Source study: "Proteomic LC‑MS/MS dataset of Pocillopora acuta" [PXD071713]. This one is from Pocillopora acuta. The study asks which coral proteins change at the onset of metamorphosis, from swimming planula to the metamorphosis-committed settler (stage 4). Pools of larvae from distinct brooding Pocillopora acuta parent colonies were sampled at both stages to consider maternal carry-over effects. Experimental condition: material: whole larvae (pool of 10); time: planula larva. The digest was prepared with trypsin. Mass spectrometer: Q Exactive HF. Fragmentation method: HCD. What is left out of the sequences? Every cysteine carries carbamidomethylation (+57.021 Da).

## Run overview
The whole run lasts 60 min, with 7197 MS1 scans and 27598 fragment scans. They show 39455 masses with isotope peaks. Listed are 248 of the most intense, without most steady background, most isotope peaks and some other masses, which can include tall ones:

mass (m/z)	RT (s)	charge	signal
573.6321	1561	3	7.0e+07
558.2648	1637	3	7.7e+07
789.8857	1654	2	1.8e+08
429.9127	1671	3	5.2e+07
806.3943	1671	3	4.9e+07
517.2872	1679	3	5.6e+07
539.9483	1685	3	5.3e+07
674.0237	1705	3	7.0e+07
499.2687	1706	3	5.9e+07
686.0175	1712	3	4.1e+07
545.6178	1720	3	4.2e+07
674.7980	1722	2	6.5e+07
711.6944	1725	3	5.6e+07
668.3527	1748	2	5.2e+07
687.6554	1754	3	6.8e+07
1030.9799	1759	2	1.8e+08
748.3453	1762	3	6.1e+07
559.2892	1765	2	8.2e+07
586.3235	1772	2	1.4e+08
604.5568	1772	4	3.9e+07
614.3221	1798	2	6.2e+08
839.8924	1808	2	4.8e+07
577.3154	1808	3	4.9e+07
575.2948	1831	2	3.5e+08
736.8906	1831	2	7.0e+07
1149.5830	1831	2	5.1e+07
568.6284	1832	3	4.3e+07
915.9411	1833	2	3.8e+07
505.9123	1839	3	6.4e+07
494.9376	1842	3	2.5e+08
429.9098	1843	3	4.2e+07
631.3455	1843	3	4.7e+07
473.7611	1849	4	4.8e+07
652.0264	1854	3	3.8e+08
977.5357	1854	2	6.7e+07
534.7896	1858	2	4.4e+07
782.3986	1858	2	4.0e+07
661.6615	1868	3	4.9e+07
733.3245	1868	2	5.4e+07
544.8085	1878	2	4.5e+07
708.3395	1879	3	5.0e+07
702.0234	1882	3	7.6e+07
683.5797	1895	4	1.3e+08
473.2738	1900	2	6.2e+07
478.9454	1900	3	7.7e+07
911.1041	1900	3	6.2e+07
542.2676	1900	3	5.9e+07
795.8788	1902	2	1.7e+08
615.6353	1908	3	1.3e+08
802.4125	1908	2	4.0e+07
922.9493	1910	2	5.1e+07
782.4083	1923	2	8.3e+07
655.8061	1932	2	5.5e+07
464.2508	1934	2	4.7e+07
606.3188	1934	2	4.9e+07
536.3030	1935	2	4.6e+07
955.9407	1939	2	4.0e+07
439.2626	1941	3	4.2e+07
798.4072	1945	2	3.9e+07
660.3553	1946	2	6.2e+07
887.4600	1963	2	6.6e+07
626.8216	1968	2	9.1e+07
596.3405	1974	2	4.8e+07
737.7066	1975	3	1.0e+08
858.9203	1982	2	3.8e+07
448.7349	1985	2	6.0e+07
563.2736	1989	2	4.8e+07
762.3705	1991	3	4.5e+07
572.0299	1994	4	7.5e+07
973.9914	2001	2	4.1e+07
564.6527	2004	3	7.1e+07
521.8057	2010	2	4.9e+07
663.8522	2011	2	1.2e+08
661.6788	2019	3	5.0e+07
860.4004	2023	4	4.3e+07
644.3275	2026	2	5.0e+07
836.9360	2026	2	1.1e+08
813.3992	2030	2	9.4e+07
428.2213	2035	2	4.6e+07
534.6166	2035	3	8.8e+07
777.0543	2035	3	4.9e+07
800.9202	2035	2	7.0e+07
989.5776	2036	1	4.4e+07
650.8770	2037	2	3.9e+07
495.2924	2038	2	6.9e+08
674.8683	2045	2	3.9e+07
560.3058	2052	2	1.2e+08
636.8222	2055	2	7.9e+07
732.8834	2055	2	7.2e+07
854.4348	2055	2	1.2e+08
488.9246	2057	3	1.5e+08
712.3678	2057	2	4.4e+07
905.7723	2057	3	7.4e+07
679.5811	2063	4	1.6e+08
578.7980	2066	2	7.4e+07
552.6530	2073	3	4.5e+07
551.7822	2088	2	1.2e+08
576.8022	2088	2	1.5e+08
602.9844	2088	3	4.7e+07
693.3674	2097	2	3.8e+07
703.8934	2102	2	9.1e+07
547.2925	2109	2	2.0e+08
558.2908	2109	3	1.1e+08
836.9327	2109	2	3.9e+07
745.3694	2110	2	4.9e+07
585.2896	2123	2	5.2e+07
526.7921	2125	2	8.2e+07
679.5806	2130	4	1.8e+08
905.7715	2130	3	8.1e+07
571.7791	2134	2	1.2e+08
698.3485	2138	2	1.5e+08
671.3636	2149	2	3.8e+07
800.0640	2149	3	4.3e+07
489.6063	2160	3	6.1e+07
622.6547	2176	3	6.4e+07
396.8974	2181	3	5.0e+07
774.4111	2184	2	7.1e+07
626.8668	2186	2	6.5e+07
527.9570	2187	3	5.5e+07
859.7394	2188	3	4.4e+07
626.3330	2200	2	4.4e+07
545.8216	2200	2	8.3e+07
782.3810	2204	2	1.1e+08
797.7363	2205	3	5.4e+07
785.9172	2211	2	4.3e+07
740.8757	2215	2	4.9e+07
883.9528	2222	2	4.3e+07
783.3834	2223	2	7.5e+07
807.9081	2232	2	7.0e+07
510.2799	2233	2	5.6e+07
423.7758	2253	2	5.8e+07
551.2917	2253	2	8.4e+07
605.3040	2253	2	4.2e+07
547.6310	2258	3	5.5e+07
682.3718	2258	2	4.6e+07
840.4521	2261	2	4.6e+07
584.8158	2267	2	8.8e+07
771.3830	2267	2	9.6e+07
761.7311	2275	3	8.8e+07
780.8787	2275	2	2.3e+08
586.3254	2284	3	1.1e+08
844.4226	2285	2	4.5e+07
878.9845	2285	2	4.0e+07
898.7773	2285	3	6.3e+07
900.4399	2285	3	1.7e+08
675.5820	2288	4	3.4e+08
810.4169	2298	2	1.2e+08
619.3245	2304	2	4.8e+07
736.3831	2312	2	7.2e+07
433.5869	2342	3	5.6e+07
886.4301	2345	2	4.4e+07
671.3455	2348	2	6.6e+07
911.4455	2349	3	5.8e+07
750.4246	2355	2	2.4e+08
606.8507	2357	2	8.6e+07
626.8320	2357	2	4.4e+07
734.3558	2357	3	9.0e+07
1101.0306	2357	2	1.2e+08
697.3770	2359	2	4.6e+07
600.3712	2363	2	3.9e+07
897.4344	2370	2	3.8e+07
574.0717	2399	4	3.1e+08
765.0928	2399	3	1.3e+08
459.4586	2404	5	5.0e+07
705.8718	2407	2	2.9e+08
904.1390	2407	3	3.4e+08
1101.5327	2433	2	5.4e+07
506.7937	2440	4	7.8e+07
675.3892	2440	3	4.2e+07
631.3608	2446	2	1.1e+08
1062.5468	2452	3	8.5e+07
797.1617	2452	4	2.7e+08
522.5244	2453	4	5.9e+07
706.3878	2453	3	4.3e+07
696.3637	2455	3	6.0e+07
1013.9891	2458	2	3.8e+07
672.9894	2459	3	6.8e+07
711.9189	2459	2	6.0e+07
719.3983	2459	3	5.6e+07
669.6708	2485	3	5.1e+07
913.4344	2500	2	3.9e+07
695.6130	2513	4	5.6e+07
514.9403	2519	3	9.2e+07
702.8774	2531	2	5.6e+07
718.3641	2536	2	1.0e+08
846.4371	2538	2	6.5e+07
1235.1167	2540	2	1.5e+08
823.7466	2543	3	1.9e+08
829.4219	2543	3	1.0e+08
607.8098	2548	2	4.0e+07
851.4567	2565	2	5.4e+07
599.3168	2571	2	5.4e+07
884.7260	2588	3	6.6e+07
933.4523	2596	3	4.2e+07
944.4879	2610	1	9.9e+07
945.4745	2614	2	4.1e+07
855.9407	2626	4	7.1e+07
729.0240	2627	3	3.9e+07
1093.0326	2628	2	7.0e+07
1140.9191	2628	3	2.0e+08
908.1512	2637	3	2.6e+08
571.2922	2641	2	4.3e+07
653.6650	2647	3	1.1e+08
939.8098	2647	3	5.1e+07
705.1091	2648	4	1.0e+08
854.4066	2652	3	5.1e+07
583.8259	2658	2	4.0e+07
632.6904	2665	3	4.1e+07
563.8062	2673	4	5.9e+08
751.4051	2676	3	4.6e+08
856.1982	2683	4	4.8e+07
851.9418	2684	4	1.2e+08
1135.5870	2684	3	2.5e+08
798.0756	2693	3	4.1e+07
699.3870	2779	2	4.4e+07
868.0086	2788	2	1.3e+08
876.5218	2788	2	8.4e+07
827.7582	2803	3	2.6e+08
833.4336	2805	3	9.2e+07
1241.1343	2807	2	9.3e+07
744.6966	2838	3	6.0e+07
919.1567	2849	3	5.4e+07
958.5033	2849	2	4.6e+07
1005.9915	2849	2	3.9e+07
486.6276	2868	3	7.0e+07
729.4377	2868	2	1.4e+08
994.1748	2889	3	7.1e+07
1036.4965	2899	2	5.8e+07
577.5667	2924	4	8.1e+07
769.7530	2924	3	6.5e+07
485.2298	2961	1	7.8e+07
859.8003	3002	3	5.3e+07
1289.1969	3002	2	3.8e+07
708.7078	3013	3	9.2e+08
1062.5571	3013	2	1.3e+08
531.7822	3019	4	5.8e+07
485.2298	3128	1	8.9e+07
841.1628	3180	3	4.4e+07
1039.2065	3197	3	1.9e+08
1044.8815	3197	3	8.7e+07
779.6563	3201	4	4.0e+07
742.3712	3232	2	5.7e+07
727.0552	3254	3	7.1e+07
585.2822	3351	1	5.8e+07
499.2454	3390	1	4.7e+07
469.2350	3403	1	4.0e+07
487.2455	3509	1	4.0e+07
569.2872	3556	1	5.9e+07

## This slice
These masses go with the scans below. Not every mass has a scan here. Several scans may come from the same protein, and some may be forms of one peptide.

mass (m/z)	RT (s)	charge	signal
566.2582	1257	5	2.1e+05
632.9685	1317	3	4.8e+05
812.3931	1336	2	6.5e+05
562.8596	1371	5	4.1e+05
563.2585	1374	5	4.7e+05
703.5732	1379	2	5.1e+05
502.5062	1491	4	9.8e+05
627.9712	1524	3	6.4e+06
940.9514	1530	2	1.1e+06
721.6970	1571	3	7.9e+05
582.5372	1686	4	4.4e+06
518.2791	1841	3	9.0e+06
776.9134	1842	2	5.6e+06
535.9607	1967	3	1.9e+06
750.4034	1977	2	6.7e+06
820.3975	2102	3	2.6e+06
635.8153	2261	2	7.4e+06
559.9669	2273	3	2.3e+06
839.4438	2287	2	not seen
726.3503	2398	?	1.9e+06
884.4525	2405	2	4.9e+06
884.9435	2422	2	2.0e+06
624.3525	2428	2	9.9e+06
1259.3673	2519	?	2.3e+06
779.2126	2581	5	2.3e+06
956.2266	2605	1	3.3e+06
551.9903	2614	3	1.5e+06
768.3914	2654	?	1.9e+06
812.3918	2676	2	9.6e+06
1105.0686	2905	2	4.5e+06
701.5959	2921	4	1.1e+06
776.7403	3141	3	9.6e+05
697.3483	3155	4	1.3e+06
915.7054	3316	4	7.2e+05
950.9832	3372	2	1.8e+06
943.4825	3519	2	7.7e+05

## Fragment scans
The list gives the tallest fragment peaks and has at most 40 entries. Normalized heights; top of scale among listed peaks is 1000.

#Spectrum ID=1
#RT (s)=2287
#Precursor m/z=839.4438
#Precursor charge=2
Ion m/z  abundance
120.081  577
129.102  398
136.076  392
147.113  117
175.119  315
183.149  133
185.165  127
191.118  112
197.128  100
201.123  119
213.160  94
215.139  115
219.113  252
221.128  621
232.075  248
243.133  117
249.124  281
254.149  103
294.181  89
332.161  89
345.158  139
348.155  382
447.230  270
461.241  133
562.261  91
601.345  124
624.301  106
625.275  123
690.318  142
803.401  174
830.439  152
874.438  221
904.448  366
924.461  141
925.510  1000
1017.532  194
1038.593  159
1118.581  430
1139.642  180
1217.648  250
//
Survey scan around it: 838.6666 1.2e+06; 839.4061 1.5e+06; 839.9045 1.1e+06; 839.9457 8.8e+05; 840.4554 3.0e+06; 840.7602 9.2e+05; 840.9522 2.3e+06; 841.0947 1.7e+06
Fragment ions: imm. F 120.081; y1 175.119; internal-IV-28 185.165; a2 191.118; internal-TL-18 197.128; internal-VT 201.123; internal-IV 213.160; internal-TL 215.139; b2 219.113; internal-EI 243.133; b3 348.155; y4 447.230; b4 461.241; y5 562.261; y6 690.318; y7 803.401; precursor-18^2+ 830.439; y8 904.448; y9 1017.532; y10 1118.581; y11 1217.648
Call: FAEIVTLTLQDGSQR
How sure: secure

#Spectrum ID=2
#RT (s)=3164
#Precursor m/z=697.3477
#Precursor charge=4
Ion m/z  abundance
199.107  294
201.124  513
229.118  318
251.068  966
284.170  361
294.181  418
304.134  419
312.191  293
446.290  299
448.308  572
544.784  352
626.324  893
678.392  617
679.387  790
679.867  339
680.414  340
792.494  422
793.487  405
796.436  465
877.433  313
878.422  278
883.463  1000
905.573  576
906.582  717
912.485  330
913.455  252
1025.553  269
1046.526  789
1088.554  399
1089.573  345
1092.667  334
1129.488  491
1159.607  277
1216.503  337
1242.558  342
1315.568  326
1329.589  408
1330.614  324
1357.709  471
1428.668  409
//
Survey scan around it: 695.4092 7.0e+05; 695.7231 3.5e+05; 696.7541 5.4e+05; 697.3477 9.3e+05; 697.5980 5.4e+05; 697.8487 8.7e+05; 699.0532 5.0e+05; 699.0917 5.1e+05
Fragment ions: y2 284.170; internal-LPT-18 294.181; internal-LPT 312.191; y6 626.324; y8 796.436; y9 883.463; y10 1046.526; b10 1129.488; y11 1159.607; b11 1315.568; y13 1357.709; b12 1428.668
Call: VSMDLMHVTDWLPTLYSVAGGDIHK picked at isotope +1
How sure: probable

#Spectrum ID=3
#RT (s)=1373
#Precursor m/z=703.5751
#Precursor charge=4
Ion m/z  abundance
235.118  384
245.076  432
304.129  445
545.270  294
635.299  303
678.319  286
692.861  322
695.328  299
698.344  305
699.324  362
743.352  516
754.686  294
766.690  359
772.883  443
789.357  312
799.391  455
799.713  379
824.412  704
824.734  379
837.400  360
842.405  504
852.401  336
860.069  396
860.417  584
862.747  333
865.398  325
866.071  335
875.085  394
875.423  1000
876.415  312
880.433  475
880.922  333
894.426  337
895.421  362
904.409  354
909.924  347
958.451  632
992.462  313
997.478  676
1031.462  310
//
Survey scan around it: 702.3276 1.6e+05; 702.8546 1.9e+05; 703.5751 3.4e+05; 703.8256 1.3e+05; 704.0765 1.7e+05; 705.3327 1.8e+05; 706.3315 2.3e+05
Fragment ions: y11^2+ 692.861; y18^3+ 743.352; y12^2+ 772.883; y21^3+ 865.398; y14^2+ 880.433; y16^2+ 997.478
Call: TDNDHPHSFSQCFHLRPQTAQMR picked at isotope +1
How sure: favoured

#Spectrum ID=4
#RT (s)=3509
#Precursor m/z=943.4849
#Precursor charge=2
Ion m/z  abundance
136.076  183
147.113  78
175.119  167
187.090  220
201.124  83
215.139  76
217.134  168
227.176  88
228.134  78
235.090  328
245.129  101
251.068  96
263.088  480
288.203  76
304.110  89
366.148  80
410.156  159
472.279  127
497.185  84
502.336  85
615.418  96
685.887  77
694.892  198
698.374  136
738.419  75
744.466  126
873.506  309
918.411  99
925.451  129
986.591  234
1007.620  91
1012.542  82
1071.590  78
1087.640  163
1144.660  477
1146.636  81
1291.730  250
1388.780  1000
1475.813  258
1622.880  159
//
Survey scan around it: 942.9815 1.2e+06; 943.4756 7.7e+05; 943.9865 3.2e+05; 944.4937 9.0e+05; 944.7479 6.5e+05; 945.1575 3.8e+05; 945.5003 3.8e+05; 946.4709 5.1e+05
Fragment ions: y1 175.119; internal-TI 215.139; internal-PF-28 217.134; internal-IL 227.176; a2 235.090; internal-PF 245.129; b2 263.088; y2 288.203; internal-MFS 366.148; b3 410.156; b4 497.185; y4 502.336; y5 615.418; y12-18^2+ 685.887; y12^2+ 694.892; y13^2+ 738.419; y6 744.466; y7 873.506; y8 986.591; y9 1087.640; y10 1144.660; y11 1291.730; y12 1388.780; y13 1475.813; y14 1622.880
Call: MMFSPFGTIEELTILR picked at isotope +1
How sure: secure

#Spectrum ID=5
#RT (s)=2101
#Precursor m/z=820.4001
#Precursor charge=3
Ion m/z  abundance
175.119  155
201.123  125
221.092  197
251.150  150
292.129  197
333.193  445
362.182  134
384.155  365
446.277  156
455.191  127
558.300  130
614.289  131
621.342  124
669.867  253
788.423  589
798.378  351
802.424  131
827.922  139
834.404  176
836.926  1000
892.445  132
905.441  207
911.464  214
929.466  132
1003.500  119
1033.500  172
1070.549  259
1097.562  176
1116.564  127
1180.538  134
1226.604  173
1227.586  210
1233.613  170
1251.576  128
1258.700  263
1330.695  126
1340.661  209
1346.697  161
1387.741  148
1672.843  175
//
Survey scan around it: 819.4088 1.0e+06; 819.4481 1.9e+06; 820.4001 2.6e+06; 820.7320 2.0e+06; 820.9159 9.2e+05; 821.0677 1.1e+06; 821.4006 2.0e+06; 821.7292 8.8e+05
Fragment ions: b2 221.092; internal-GYA 292.129; y2 333.193; b3 384.155; y3 446.277; b4 455.191; y9^2+ 558.300; y16-18^2+ 827.922; y16^2+ 836.926; y17-17^2+ 892.445; y18^2+ 929.466; y12 1330.695; y16 1672.843
Call: YGYAFGQPSGTGGTGHFTQVIWK
How sure: probable
Further peaks fit a co-eluting peptide: LDSVESVIPYEYAR (2+), giving y1 175.119; y6 798.378; y7 911.464; y9 1097.562; y10 1226.604

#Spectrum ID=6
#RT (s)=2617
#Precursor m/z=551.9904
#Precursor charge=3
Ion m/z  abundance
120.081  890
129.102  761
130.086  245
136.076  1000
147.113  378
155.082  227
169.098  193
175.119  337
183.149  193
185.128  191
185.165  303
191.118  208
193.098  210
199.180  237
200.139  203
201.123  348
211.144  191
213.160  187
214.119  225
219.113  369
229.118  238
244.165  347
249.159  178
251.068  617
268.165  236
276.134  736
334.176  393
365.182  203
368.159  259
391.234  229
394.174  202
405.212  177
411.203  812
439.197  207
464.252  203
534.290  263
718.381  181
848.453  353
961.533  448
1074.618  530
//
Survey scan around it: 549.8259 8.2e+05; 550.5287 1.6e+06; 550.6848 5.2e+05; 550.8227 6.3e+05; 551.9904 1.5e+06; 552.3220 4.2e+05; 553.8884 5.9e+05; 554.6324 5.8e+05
Fragment ions: imm. F 120.081; y1-18 129.102; y1-17 130.086; y1 147.113; b2 214.119; y2 244.165; internal-GPL 268.165; y3 391.234; b5-17 464.252; y7 848.453; y8 961.533; y9 1074.618
Call: VNGPLVILDDVKFPK
How sure: secure

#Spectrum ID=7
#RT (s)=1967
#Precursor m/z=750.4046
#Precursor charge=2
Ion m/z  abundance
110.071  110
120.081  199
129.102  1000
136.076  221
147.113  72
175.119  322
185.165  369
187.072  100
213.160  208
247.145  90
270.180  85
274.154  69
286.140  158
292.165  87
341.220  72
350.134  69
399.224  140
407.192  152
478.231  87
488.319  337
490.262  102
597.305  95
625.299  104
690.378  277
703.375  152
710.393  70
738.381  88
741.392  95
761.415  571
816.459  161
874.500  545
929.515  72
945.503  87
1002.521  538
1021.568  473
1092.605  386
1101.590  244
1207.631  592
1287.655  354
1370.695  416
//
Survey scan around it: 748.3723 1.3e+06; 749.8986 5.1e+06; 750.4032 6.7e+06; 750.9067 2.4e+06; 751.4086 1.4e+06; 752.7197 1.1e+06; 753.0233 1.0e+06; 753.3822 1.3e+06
Fragment ions: y1 175.119; a2 185.165; b2 213.160; b3 270.180; internal-VGE 286.140; b4 399.224; y4 490.262; y6 703.375; y7 816.459; y8 945.503; y9 1002.521; y10 1101.590; y12 1287.655
Call: LVGEVGEINVSIDR
How sure: secure
Further peaks fit a co-eluting peptide: KYDAFLASDSLIR (2+), giving b2 292.165; b3 407.192; b4 478.231; y4 488.319; b5 625.299; y6 690.378; b6 738.381; y7 761.415; y8 874.500; y9 1021.568; y10 1092.605; y11 1207.631; y12 1370.695

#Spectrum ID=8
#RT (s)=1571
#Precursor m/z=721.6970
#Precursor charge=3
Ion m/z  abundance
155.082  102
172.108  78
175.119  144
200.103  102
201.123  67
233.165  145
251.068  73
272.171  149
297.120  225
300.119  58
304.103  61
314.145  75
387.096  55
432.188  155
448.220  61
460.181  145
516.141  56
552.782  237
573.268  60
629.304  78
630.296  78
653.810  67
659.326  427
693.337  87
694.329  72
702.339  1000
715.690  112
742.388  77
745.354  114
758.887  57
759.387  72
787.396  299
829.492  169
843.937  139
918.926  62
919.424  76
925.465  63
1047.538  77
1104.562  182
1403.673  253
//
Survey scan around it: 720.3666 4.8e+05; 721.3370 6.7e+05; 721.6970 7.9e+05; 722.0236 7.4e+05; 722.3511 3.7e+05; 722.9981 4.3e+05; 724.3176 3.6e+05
Fragment ions: internal-GP 155.082; a2 172.108; y1 175.119; b2 200.103; b3-17 297.120; internal-PSD 300.119; b3 314.145; internal-NYLG 448.220; b4-17 460.181; y9^2+ 552.782; b5-17 573.268; b6-18 629.304; b6-17 630.296; y11^2+ 653.810; y5 659.326; y12-18^2+ 693.337; y12^2+ 702.339; precursor-18^3+ 715.690; b7-18 742.388; y13^2+ 758.887; y13^2+ M+1 759.387; y14^2+ 787.396; y15^2+ 843.937; y16^2+ 925.465; y8 1047.538; y9 1104.562; y12 1403.673
Call: QANYLGIPSDGPYKPSHYR
How sure: probable

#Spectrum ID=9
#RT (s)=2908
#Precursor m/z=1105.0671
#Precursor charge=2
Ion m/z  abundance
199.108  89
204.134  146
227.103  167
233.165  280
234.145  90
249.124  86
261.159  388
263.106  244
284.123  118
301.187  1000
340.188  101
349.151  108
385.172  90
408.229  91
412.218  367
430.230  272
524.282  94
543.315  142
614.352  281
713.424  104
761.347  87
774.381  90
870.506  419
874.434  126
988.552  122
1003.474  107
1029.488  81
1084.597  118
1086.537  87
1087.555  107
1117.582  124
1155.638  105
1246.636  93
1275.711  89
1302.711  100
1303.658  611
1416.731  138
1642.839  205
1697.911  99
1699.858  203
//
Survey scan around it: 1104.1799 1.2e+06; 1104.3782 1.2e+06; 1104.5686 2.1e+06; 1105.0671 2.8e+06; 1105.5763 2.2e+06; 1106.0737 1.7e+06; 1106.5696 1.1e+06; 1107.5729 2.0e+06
Fragment ions: no ion series assigned
Call: no reliable match

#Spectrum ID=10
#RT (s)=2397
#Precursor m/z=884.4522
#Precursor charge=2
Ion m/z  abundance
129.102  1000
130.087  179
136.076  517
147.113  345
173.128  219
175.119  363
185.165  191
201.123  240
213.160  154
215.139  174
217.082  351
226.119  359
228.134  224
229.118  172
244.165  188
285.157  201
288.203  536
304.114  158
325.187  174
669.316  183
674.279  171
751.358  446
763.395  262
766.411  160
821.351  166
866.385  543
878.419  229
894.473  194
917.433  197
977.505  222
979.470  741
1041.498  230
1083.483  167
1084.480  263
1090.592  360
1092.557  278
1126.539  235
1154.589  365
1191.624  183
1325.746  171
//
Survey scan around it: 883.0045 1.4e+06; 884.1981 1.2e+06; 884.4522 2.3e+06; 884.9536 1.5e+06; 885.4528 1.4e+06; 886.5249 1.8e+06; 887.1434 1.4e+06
Fragment ions: imm. Y 136.076; y1 175.119; b2 217.082; internal-ING 285.157; y2 288.203; y6 766.411; y7 894.473; y8-64 977.505; y8 1041.498; y9-64 1090.592; y9 1154.589
Call: SEINGILM[Oxidation]QTYVDLR
How sure: secure

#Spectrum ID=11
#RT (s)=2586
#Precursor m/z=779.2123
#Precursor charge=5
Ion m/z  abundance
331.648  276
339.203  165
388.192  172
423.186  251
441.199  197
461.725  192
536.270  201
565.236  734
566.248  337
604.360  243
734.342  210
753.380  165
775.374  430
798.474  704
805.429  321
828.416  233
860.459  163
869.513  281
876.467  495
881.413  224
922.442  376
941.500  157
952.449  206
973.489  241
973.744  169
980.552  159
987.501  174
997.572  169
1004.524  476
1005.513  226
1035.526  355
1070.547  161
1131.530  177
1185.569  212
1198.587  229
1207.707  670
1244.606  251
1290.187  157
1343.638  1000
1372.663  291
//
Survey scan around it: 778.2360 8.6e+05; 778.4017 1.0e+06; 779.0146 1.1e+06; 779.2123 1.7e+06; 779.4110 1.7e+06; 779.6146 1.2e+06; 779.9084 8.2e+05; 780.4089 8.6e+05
Fragment ions: b6^2+ 331.648; internal-QPL 339.203; b7^2+ 388.192; b8^2+ 461.725; b5 565.236; y5 604.360; b7 775.374; y7 798.474; y23^3+ 860.459; y8 869.513; b8 922.442; y9-17 980.552; y9 997.572; b9 1035.526; b10 1198.587; y11 1207.707; y23^2+ 1290.187
Call: HDPSQPLFLYLPYQAVHSANYIQPLQAPPSEIKK picked at isotope +2
How sure: probable

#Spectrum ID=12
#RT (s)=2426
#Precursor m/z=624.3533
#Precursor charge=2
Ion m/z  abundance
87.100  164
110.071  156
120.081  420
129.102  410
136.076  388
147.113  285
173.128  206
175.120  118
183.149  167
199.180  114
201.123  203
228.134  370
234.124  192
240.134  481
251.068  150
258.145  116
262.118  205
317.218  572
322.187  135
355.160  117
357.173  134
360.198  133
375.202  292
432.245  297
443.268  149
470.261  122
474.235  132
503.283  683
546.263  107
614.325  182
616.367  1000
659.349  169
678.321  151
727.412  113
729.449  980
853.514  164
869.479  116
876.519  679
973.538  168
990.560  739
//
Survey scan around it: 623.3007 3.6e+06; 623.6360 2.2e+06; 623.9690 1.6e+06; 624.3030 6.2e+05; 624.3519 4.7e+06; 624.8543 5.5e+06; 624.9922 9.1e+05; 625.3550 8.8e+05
Fragment ions: imm. F 120.081; y1-18 129.102; y1 147.113; internal-SI-28 173.128; internal-SI 201.123; internal-IN 228.134; internal-NF-28 234.124; b3-18 240.134; b3 258.145; internal-NF 262.118; y3 317.218; b4-17 355.160; internal-INF 375.202; y4 432.245; y5 503.283; b6-18 614.325; y6 616.367; b7-18 727.412; y7 729.449; y8 876.519; y9-17 973.538; y9 990.560
Call: GSINFLIADGLK
How sure: secure

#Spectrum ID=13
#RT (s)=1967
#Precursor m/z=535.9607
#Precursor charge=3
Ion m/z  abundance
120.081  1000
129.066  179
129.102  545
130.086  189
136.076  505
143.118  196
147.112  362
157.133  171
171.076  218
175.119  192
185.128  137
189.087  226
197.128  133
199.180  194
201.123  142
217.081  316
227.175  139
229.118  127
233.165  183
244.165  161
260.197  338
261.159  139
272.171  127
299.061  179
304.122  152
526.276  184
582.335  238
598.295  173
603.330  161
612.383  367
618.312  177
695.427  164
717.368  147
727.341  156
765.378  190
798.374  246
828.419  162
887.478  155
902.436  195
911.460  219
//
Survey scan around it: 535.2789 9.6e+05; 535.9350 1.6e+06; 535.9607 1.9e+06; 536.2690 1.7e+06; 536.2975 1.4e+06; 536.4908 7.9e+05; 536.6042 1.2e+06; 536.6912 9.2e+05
Fragment ions: imm. Y 136.076; y1 175.119; y2 272.171; b5 582.335; y4 598.295; b6 695.427; y5 727.341; y6 798.374; y7 911.460
Call: RIPQSILAEYYPR
How sure: secure

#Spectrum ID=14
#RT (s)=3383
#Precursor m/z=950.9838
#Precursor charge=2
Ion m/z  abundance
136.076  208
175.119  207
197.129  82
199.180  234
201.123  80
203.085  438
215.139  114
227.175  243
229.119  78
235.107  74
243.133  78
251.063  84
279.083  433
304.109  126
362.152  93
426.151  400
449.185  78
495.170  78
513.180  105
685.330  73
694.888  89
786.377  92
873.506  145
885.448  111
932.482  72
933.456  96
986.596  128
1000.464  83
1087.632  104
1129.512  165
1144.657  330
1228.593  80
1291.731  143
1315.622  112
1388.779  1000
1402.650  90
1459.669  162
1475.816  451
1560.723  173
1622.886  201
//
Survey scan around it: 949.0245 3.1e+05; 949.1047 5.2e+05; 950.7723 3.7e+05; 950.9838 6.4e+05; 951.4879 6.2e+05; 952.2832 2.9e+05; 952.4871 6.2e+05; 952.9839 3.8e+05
Fragment ions: y1 175.119; internal-TI-18 197.129; internal-IL-28 199.180; internal-TI 215.139; internal-IL 227.175; internal-FS 235.107; internal-IE 243.133; b2 279.083; b3-64 362.152; b3 426.151; b4-64 449.185; b4-18 495.170; b4 513.180; y12^2+ 694.888; y7 873.506; y15^2+ 885.448; y8 986.596; y9 1087.632; y10 1144.657; y11 1291.731; y12 1388.779; y13 1475.816; y14 1622.886
Call: MM[Oxidation]FSPFGTIEELTILR
How sure: uncertain
Could also be: M[Oxidation]MFSPFGTIEELTILR (uncertain)

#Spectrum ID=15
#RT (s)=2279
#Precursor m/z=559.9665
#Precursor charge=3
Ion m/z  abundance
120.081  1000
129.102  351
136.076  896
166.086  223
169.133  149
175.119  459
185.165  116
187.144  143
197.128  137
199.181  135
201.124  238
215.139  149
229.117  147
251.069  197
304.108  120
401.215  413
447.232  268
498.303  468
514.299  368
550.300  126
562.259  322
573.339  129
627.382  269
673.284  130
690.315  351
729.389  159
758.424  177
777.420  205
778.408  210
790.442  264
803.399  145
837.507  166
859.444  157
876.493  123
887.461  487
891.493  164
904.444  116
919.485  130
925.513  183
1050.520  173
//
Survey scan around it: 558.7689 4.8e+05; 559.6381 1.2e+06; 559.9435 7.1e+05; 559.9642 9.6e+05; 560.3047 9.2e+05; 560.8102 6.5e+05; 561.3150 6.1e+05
The same neutral mass as scan 1, in a different charge state and at about the same time. Shared peaks include scan 1's y1, y4, y5, y6, y7 and y8.
Fragment ions: imm. F 120.081; y1 175.119; y4 447.232; y5 562.259; y6-17 673.284; y6 690.315; y7 803.399; y8 904.444
Call: FAEIVTLTLQDGSQR
How sure: probable

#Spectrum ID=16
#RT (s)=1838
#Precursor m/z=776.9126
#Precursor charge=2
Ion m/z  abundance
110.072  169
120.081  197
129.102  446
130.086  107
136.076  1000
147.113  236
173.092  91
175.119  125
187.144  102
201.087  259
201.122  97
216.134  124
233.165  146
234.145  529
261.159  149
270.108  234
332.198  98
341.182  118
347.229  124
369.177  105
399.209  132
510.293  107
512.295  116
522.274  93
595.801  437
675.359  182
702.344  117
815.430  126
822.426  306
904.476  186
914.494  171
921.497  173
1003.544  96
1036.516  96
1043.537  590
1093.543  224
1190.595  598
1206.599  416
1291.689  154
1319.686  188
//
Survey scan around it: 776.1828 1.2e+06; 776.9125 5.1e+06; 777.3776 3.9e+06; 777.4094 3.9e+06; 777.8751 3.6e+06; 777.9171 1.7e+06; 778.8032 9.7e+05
Fragment ions: y1-18 129.102; y1-17 130.086; imm. Y 136.076; y1 147.113; a2 187.144; internal-IS 201.122; y2-18 216.134; y2 234.145; y3 347.229; b7-18^2+ 399.209; y4 510.293; b9^2+ 522.274; b6 702.344; b7 815.430; b8 914.494; b9 1043.537; b10 1206.599; a11 1291.689; b11 1319.686
Call: TITRDDLVEYISK
How sure: probable

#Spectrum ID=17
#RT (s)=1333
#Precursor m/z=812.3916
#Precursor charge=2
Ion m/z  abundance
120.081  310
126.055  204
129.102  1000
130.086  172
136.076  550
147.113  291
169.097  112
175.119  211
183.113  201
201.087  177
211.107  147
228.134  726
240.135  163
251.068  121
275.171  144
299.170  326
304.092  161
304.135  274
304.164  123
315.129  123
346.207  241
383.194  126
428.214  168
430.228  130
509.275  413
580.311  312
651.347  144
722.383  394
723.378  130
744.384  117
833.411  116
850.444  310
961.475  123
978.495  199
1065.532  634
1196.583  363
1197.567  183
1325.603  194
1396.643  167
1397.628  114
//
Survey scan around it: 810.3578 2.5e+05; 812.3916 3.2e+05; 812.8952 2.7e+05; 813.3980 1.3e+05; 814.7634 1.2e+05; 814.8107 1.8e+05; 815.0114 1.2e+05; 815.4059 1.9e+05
Fragment ions: y1-18 129.102; y1-17 130.086; imm. Y 136.076; y1 147.113; internal-AE 201.087; b2-17 211.107; b2 228.134; y2 275.171; b3 299.170; internal-NAE 315.129; y3 346.207; b4 428.214; y4 509.275; y5 580.311; y6 651.347; y7 722.383; y8-17 833.411; y8 850.444; y9-17 961.475; y9 978.495; y10 1065.532; y11 1196.583; y12 1325.603; y13 1396.643
Call: LNAEMSQQAAAYAQK
How sure: secure

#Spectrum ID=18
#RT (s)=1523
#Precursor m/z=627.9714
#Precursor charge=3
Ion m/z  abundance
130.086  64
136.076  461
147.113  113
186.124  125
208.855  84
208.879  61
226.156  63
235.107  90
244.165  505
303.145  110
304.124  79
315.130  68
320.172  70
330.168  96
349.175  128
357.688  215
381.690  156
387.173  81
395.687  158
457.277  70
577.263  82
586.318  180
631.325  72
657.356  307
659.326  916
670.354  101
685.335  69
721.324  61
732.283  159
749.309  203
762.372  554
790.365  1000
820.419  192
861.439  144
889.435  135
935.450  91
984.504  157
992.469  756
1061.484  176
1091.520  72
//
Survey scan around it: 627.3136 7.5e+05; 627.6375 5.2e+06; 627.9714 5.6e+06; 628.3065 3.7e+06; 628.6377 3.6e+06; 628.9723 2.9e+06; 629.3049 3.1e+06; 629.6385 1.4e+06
Fragment ions: y1-17 130.086; imm. Y 136.076; y1 147.113; y2-18 226.156; internal-YA 235.107; y2 244.165; b2-17 303.145; internal-AEN 315.130; b2 320.172; b6^2+ 330.168; b7-17^2+ 387.173; b7^2+ 395.687; y4 457.277; y5 586.318; y6 657.356; b6 659.326; a7 762.372; b7 790.365; y7 820.419; a8 861.439; b8 889.435; y8 935.450; y9 992.469; b10 1061.484
Call: YRPAGNMVGDYAENVPK picked at isotope +1
How sure: secure

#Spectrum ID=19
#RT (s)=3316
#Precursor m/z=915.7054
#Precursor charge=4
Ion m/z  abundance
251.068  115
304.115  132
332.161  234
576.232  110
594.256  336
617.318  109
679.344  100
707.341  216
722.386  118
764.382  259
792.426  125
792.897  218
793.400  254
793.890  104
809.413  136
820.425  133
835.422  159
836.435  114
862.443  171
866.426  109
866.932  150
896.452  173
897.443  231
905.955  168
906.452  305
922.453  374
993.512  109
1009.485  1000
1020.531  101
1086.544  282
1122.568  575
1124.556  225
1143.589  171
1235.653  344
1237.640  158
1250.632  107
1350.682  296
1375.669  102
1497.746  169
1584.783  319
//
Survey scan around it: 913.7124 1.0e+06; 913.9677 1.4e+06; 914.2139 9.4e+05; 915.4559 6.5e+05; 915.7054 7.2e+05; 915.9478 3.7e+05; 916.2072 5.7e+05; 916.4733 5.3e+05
Fragment ions: y6 722.386; y14^2+ 792.897; y14^2+ M+1 793.400; y7 809.413; y8 896.452; y14 1584.783
Call: LALTTAEFLAYQCEN[Deamidated]HVLVILTDM[Oxidation]SSYAEALR
How sure: outside chance
Could also be: LALTTAEFLAYQCENHVLVILTDM[Oxidation]SSYAEALR picked at isotope +1 (outside chance); LALTTAEFLAYQ[Deamidated]CENHVLVILTDM[Oxidation]SSYAEALR (outside chance)

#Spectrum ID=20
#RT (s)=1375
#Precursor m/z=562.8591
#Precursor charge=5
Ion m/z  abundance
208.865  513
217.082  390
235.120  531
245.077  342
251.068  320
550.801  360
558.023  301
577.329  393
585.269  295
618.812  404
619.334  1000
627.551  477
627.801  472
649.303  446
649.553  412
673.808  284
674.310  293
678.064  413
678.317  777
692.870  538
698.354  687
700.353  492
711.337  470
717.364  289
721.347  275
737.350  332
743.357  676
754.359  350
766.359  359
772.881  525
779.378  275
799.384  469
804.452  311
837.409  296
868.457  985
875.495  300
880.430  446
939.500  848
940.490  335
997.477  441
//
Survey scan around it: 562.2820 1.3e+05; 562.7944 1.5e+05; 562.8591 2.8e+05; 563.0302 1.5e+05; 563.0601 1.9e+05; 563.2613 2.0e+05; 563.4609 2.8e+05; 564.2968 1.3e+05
Fragment ions: b2 217.082; y9^2+ 550.801; y10^2+ 619.334; y11^2+ 692.870; y18^3+ 743.357; y12^2+ 772.881; y14^2+ 880.430; y16^2+ 997.477
Call: TDNDHPHSFSQCFHLRPQTAQMR
How sure: probable

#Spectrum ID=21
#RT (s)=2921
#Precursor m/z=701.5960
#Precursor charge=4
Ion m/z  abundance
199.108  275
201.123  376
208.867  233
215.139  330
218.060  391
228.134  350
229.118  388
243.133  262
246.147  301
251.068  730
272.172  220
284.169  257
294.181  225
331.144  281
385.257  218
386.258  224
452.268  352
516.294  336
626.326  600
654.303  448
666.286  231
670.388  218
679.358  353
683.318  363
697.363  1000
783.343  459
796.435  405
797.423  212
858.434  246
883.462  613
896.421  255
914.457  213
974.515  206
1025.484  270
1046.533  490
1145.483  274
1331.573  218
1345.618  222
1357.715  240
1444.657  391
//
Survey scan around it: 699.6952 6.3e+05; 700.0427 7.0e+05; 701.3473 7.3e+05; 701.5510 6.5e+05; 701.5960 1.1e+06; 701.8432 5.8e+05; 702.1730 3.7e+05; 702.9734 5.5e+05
Fragment ions: internal-VAG 228.134; y2 284.169; y6 626.326; b11^2+ 666.286; y13^2+ 679.358; y7 697.363; y8 796.435; y9 883.462; y10 1046.533; b10 1145.483; b11 1331.573; y13 1357.715; b12 1444.657
Call: VSMDLM[Oxidation]HVTDWLPTLYSVAGGDIHK picked at isotope +2
How sure: uncertain
Could also be: VSM[Oxidation]DLMHVTDWLPTLYSVAGGDIHK picked at isotope +2 (uncertain)

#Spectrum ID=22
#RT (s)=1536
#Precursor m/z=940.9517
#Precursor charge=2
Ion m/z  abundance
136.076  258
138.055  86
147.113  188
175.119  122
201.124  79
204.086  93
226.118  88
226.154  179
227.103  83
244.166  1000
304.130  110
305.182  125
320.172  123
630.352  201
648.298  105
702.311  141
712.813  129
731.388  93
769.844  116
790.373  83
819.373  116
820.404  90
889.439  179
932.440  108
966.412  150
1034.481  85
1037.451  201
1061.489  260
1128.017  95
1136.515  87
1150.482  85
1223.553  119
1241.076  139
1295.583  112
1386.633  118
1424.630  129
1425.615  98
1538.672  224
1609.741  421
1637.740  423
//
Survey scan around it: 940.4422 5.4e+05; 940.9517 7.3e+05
Fragment ions: imm. Y 136.076; y1 147.113; internal-PAG 226.118; y2-18 226.154; y2 244.166; b2 320.172; b12^2+ 648.298; b13^2+ 712.813; b14^2+ 769.844; b7 790.373; b15^2+ 819.373; b8 889.439; precursor-17^2+ 932.440; b10 1061.489; b12 1295.583; b13 1424.630; b14 1538.672; a15 1609.741; b15 1637.740
Call: YRPAGNMVGDYAENVPK
How sure: secure

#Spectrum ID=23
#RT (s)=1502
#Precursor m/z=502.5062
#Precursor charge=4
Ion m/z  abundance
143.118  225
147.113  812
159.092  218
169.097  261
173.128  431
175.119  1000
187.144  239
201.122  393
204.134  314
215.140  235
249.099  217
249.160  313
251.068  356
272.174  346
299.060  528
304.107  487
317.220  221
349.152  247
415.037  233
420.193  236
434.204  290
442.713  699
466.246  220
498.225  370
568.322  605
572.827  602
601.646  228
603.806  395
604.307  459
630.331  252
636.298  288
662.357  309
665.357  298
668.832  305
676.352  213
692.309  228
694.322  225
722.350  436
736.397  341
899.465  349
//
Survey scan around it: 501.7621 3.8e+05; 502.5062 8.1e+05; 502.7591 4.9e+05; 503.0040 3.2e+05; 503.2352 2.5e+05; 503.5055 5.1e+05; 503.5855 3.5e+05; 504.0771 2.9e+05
Fragment ions: y1 147.113; y2 204.134; y3 317.220; internal-YAN 349.152; b8^2+ 434.204; b9^2+ 498.225; b11^2+ 636.298; y6 665.357; y7 736.397; y8 899.465
Call: KDHADVSNQLYANYAIGK
How sure: probable

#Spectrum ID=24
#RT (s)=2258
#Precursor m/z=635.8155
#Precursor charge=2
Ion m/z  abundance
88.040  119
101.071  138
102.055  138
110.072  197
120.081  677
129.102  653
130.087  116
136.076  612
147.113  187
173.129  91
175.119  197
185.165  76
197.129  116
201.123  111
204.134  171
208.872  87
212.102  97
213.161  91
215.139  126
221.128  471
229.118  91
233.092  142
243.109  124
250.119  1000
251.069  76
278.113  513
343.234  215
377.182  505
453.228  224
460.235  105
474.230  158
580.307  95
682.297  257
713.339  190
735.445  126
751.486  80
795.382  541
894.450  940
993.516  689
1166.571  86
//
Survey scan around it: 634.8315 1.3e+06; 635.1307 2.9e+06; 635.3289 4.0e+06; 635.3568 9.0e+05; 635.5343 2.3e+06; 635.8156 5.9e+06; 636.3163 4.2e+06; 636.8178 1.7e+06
Fragment ions: imm. D 88.040; imm. F 120.081; imm. Y 136.076; y1 175.119; internal-VL-28 185.165; internal-VL 213.161; a2 250.119; b2 278.113; b3 377.182; y3 453.228; y5 682.297; y6 795.382; y7 894.450; y8 993.516
Call: NYVVLNDMFR
How sure: secure

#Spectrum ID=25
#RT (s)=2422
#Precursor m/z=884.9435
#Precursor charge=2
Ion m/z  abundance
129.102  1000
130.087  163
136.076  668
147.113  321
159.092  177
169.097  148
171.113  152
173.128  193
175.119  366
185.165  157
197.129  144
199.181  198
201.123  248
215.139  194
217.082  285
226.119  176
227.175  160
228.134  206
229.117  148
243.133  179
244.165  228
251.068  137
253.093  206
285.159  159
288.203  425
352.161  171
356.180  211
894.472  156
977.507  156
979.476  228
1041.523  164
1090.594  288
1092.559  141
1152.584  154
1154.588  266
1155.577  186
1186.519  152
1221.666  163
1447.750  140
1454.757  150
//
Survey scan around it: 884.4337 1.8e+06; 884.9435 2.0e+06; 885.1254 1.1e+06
Against scan 10, this peptide measures about 0.98 Da heavier. Recurring here: scan 10's b2, y1, y2, y7 and y9.
Fragment ions: imm. Y 136.076; y1 175.119; b2 217.082; y2 288.203; y7 894.472; y8-64 977.507; y9-64 1090.594; y9 1154.588
Call: SEIN[Deamidated]GILM[Oxidation]QTYVDLR
How sure: favoured

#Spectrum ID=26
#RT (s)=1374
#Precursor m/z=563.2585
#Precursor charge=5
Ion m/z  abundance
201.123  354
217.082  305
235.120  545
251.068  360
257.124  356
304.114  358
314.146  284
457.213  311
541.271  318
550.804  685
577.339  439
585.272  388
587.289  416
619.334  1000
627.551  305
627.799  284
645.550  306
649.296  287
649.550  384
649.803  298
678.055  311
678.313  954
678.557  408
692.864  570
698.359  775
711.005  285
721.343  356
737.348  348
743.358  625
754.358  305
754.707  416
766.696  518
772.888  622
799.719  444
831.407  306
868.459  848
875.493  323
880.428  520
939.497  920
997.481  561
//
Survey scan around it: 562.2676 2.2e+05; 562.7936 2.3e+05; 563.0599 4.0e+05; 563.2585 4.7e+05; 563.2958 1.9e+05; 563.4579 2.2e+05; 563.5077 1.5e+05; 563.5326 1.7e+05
Fragment ions: b2 217.082; y9^2+ 550.804; y14^3+ 587.289; y10^2+ 619.334; y11^2+ 692.864; y17^3+ 711.005; y18^3+ 743.358; y12^2+ 772.888; y7 831.407; y14^2+ 880.428; y16^2+ 997.481
Call: TDNDHPHSFSQCFHLRPQTAQMR picked at isotope +2
How sure: favoured
Could also be: TDN[Deamidated]DHPHSFSQCFHLRPQTAQMR picked at isotope +1 (outside chance)

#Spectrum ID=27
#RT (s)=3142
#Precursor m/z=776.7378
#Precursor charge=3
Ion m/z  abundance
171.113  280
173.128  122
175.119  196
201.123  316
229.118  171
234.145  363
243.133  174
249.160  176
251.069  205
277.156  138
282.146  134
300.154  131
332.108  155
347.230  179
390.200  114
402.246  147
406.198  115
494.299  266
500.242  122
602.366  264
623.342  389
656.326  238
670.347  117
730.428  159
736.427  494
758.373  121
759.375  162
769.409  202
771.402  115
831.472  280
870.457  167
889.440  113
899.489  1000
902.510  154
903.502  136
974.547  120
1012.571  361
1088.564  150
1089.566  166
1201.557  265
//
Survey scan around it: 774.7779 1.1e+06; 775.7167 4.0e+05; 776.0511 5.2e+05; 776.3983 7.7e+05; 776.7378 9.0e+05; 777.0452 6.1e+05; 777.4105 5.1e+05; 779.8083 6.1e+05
Fragment ions: b2 171.113; internal-LS-28 173.128; internal-LS 201.123; internal-DL 229.118; y2 234.145; internal-LE 243.133; internal-LY-28 249.160; internal-LY 277.156; internal-SED 332.108; y3 347.230; internal-LEF 390.200; internal-YLE 406.198; y4 494.299; y5 623.342; b7 656.326; y6 736.427; b8 769.409; b9 870.457; y7 899.489; y8 1012.571; b12 1201.557
Call: AVVGEEALTSEDLLYLEFLSK picked at isotope +2
How sure: secure

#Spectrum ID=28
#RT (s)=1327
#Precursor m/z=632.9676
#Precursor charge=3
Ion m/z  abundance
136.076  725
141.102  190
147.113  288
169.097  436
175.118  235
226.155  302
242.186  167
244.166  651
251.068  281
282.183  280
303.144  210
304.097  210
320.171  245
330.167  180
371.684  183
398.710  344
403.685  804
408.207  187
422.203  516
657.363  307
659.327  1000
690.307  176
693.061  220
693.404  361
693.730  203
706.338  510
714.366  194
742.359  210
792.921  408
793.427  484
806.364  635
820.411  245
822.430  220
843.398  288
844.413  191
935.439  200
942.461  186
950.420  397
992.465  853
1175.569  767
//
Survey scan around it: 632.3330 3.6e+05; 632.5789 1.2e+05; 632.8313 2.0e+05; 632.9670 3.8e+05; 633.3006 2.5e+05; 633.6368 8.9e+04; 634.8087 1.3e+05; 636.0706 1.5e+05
Relative to scan 22, the neutral mass is about 15.99 Da heavier. Recurring here: scan 22's b2, y1 and y2. Shifted by that mass: scan 22's b7 to 806.364.
Fragment ions: imm. Y 136.076; internal-PA-28 141.102; y1 147.113; internal-PA 169.097; y2-18 226.155; y2 244.166; b2-17 303.144; b2 320.171; b6^2+ 330.167; b7^2+ 403.685; y6 657.363; b6 659.327; b7-64 742.359; b7 806.364; y7 820.411; y8 935.439; y9 992.465
Call: YRPAGNM[Oxidation]VGDYAENVPK
How sure: secure
Further peaks fit a co-eluting peptide: KGYEEVHVPALKPKPYEAGEER (4+), giving y1 175.118; y6 690.307; b6 706.338; b7 843.398; y8 950.420; y10 1175.569

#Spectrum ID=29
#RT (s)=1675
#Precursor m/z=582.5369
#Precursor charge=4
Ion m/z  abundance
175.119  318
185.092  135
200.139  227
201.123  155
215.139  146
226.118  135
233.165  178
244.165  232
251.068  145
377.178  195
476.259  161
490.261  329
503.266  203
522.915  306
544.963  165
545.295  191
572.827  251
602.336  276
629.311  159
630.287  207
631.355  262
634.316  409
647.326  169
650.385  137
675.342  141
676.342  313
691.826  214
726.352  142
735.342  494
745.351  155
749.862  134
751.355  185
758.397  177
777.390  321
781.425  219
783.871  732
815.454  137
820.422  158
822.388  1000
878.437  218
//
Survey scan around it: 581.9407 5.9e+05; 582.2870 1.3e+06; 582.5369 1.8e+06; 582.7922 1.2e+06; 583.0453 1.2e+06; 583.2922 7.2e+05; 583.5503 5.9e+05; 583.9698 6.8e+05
Fragment ions: y13^3+ 522.915; b6-17 630.287; y10^2+ 634.316; y11^2+ 691.826; y12^2+ 735.342; y13^2+ 783.871; y6 822.388
Call: QANYLGIPSDGPYKPSHYRY picked at isotope +1
How sure: probable

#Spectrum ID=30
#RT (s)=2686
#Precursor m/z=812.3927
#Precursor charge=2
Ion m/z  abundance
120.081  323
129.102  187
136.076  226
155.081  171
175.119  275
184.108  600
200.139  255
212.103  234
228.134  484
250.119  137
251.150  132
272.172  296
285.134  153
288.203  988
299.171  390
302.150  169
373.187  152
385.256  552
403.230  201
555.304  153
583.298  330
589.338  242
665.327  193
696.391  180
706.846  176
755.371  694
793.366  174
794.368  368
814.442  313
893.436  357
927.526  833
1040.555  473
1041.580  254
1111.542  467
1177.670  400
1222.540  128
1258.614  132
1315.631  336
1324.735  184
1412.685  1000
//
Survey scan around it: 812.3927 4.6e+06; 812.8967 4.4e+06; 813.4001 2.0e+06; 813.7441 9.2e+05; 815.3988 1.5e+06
Fragment ions: imm. F 120.081; internal-PG 155.081; y1 175.119; a2 184.108; b2 212.103; y2 288.203; internal-PGF 302.150; internal-PGFA 373.187; y3 403.230; y5 665.327; y12^2+ 706.846; y13^2+ 755.371; y6 794.368; y7 893.436; y9 1111.542; y10 1258.614; y11 1315.631; y12 1412.685
Call: NPPGFAFVEFDDLR
How sure: secure

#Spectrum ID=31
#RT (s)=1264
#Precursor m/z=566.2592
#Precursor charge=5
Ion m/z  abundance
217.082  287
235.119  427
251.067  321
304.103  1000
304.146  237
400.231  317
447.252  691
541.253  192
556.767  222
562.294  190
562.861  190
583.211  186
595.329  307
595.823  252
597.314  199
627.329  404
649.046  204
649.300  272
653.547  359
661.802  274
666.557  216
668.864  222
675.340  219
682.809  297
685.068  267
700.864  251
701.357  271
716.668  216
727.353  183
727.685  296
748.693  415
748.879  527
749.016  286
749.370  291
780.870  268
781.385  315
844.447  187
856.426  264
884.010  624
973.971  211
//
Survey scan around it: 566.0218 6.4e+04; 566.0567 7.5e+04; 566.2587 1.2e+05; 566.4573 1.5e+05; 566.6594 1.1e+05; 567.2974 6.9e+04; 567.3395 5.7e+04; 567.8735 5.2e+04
Fragment ions: b2 217.082; y2-18 304.146; b5 583.211; y10-64^2+ 595.329; y10^2+ 627.329; y11-64^2+ 668.864; y11^2+ 700.864; y18^3+ 748.693; y12-64^2+ 748.879; y12^2+ 780.870
Call: TDNDHPHSFSQCFHLRPQTAQM[Oxidation]R picked at isotope +1
How sure: uncertain

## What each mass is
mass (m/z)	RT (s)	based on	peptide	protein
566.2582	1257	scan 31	TDNDHPHSFSQCFHLRPQTAQM[Oxidation]R picked at isotope +1 (uncertain)	Nuclear transport factor 2 (A0AAU9WUG5), if the peptide is right
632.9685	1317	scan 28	YRPAGNM[Oxidation]VGDYAENVPK	SCP domain-containing protein (A0A3M6U8B0)
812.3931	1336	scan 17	LNAEMSQQAAAYAQK	SCP domain-containing protein (A0A3M6U8B0)
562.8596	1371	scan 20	TDNDHPHSFSQCFHLRPQTAQMR	Nuclear transport factor 2 (A0AAU9WUG5)
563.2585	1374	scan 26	TDNDHPHSFSQCFHLRPQTAQMR picked at isotope +2 (uncertain)	Nuclear transport factor 2 (A0AAU9WUG5)
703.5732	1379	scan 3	TDNDHPHSFSQCFHLRPQTAQMR picked at isotope +1 (uncertain)	Nuclear transport factor 2 (A0AAU9WUG5), if the peptide is right
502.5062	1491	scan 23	KDHADVSNQLYANYAIGK	Vacuolar proton pump subunit B (A0AAU9WR15)
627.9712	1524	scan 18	YRPAGNMVGDYAENVPK picked at isotope +1	SCP domain-containing protein (A0A3M6U8B0)
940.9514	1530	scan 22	YRPAGNMVGDYAENVPK	SCP domain-containing protein (A0A3M6U8B0)
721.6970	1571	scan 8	QANYLGIPSDGPYKPSHYR	Adenosylhomocysteinase (A0A3M6V2N5)
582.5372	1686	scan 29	QANYLGIPSDGPYKPSHYRY picked at isotope +1	Adenosylhomocysteinase (A0A3M6V2N5)
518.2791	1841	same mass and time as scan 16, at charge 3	TITRDDLVEYISK	Mitochondrial-processing peptidase subunit beta (A0A3M6TVL9)
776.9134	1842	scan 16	TITRDDLVEYISK	Mitochondrial-processing peptidase subunit beta (A0A3M6TVL9)
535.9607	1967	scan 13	RIPQSILAEYYPR	Vacuolar proton pump subunit B (A0AAU9WR15)
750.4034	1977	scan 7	LVGEVGEINVSIDR	Tektin (A0A3M6TVP2)
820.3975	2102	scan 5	YGYAFGQPSGTGGTGHFTQVIWK	SCP domain-containing protein (A0A3M6U8B0)
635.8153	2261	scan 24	NYVVLNDMFR	Nuclear transport factor 2 (A0AAU9WUG5)
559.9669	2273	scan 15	FAEIVTLTLQDGSQR	Vacuolar proton pump subunit B (A0AAU9WR15)
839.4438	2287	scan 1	FAEIVTLTLQDGSQR	Vacuolar proton pump subunit B (A0AAU9WR15)
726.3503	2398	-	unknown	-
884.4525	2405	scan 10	SEINGILM[Oxidation]QTYVDLR	Tektin (A0A3M6TVP2)
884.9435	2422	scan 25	SEIN[Deamidated]GILM[Oxidation]QTYVDLR (uncertain)	Tektin (A0A3M6TVP2), if the peptide is right
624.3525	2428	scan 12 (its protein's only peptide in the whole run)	GSINFLIADGLK	Thioredoxin domain-containing protein (A0AAU9X2V0) (rests on one peptide)
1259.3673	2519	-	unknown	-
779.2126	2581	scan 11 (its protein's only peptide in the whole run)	HDPSQPLFLYLPYQAVHSANYIQPLQAPPSEIKK picked at isotope +2	Sulfatase N-terminal domain-containing protein (A0A3M6UTT0) (rests on one peptide)
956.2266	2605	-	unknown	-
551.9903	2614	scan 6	VNGPLVILDDVKFPK	Vacuolar proton pump subunit B (A0AAU9WR15)
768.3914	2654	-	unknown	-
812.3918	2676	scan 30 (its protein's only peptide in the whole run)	NPPGFAFVEFDDLR	RRM domain-containing protein (A0A3M6UW63) (rests on one peptide)
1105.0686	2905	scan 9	unknown	-
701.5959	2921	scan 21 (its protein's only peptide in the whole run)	VSMDLM[Oxidation]HVTDWLPTLYSVAGGDIHK picked at isotope +2 (site uncertain)	Sulfatase N-terminal domain-containing protein (A0A3M6UTT0) (rests on one peptide)
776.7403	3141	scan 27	AVVGEEALTSEDLLYLEFLSK picked at isotope +2	Vacuolar proton pump subunit B (A0AAU9WR15)
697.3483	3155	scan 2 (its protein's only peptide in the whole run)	VSMDLMHVTDWLPTLYSVAGGDIHK picked at isotope +1	Sulfatase N-terminal domain-containing protein (A0A3M6UTT0) (rests on one peptide)
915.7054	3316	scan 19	LALTTAEFLAYQCEN[Deamidated]HVLVILTDM[Oxidation]SSYAEALR (only a guess)	Vacuolar proton pump subunit B (A0AAU9WR15), if the peptide is right
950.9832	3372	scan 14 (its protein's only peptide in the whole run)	MM[Oxidation]FSPFGTIEELTILR (site uncertain)	RRM domain-containing protein (A0A3M6TT84) (rests on one peptide)
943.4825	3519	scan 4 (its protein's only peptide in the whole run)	MMFSPFGTIEELTILR picked at isotope +1	RRM domain-containing protein (A0A3M6TT84) (rests on one peptide)

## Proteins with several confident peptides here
- Scans 1, 6, 13, 15, 23 and 27: 5 peptides of Vacuolar proton pump subunit B (PMEA_00009698, A0AAU9WR15, Pocillopora meandrina). These scans cover residues 36-65, 452-469, 476-496 and 533-545 of its 552 residues. Scan 19 may belong here too.
- Scans 2, 11 and 21: 2 peptides of Sulfatase N-terminal domain-containing protein (pdam_00016150, A0A3M6UTT0, Pocillopora damicornis). These scans cover residues 358-382 and 869-902 of its 1691 residues.
- Scans 5, 17, 18, 22 and 28: 3 peptides of SCP domain-containing protein (pdam_00009139, A0A3M6U8B0, Pocillopora damicornis). These scans cover residues 273-287, 334-356 and 382-398 of its 438 residues.
- Scans 7 and 10: 2 peptides of Tektin (pdam_00019731, A0A3M6TVP2, Pocillopora damicornis). These scans cover residues 269-283 and 347-360 of its 412 residues. Scan 25 may belong here too.
- Scans 8 and 29: 2 peptides of Adenosylhomocysteinase (pdam_00017020, A0A3M6V2N5, Pocillopora damicornis). These scans cover residues 415-434 of its 434 residues.
- Scans 20, 24 and 26: 2 peptides of Nuclear transport factor 2 (PMEA_00012789, A0AAU9WUG5, Pocillopora meandrina). These scans cover residues 91-123 of its 129 residues. Scans 3 and 31 may belong here too.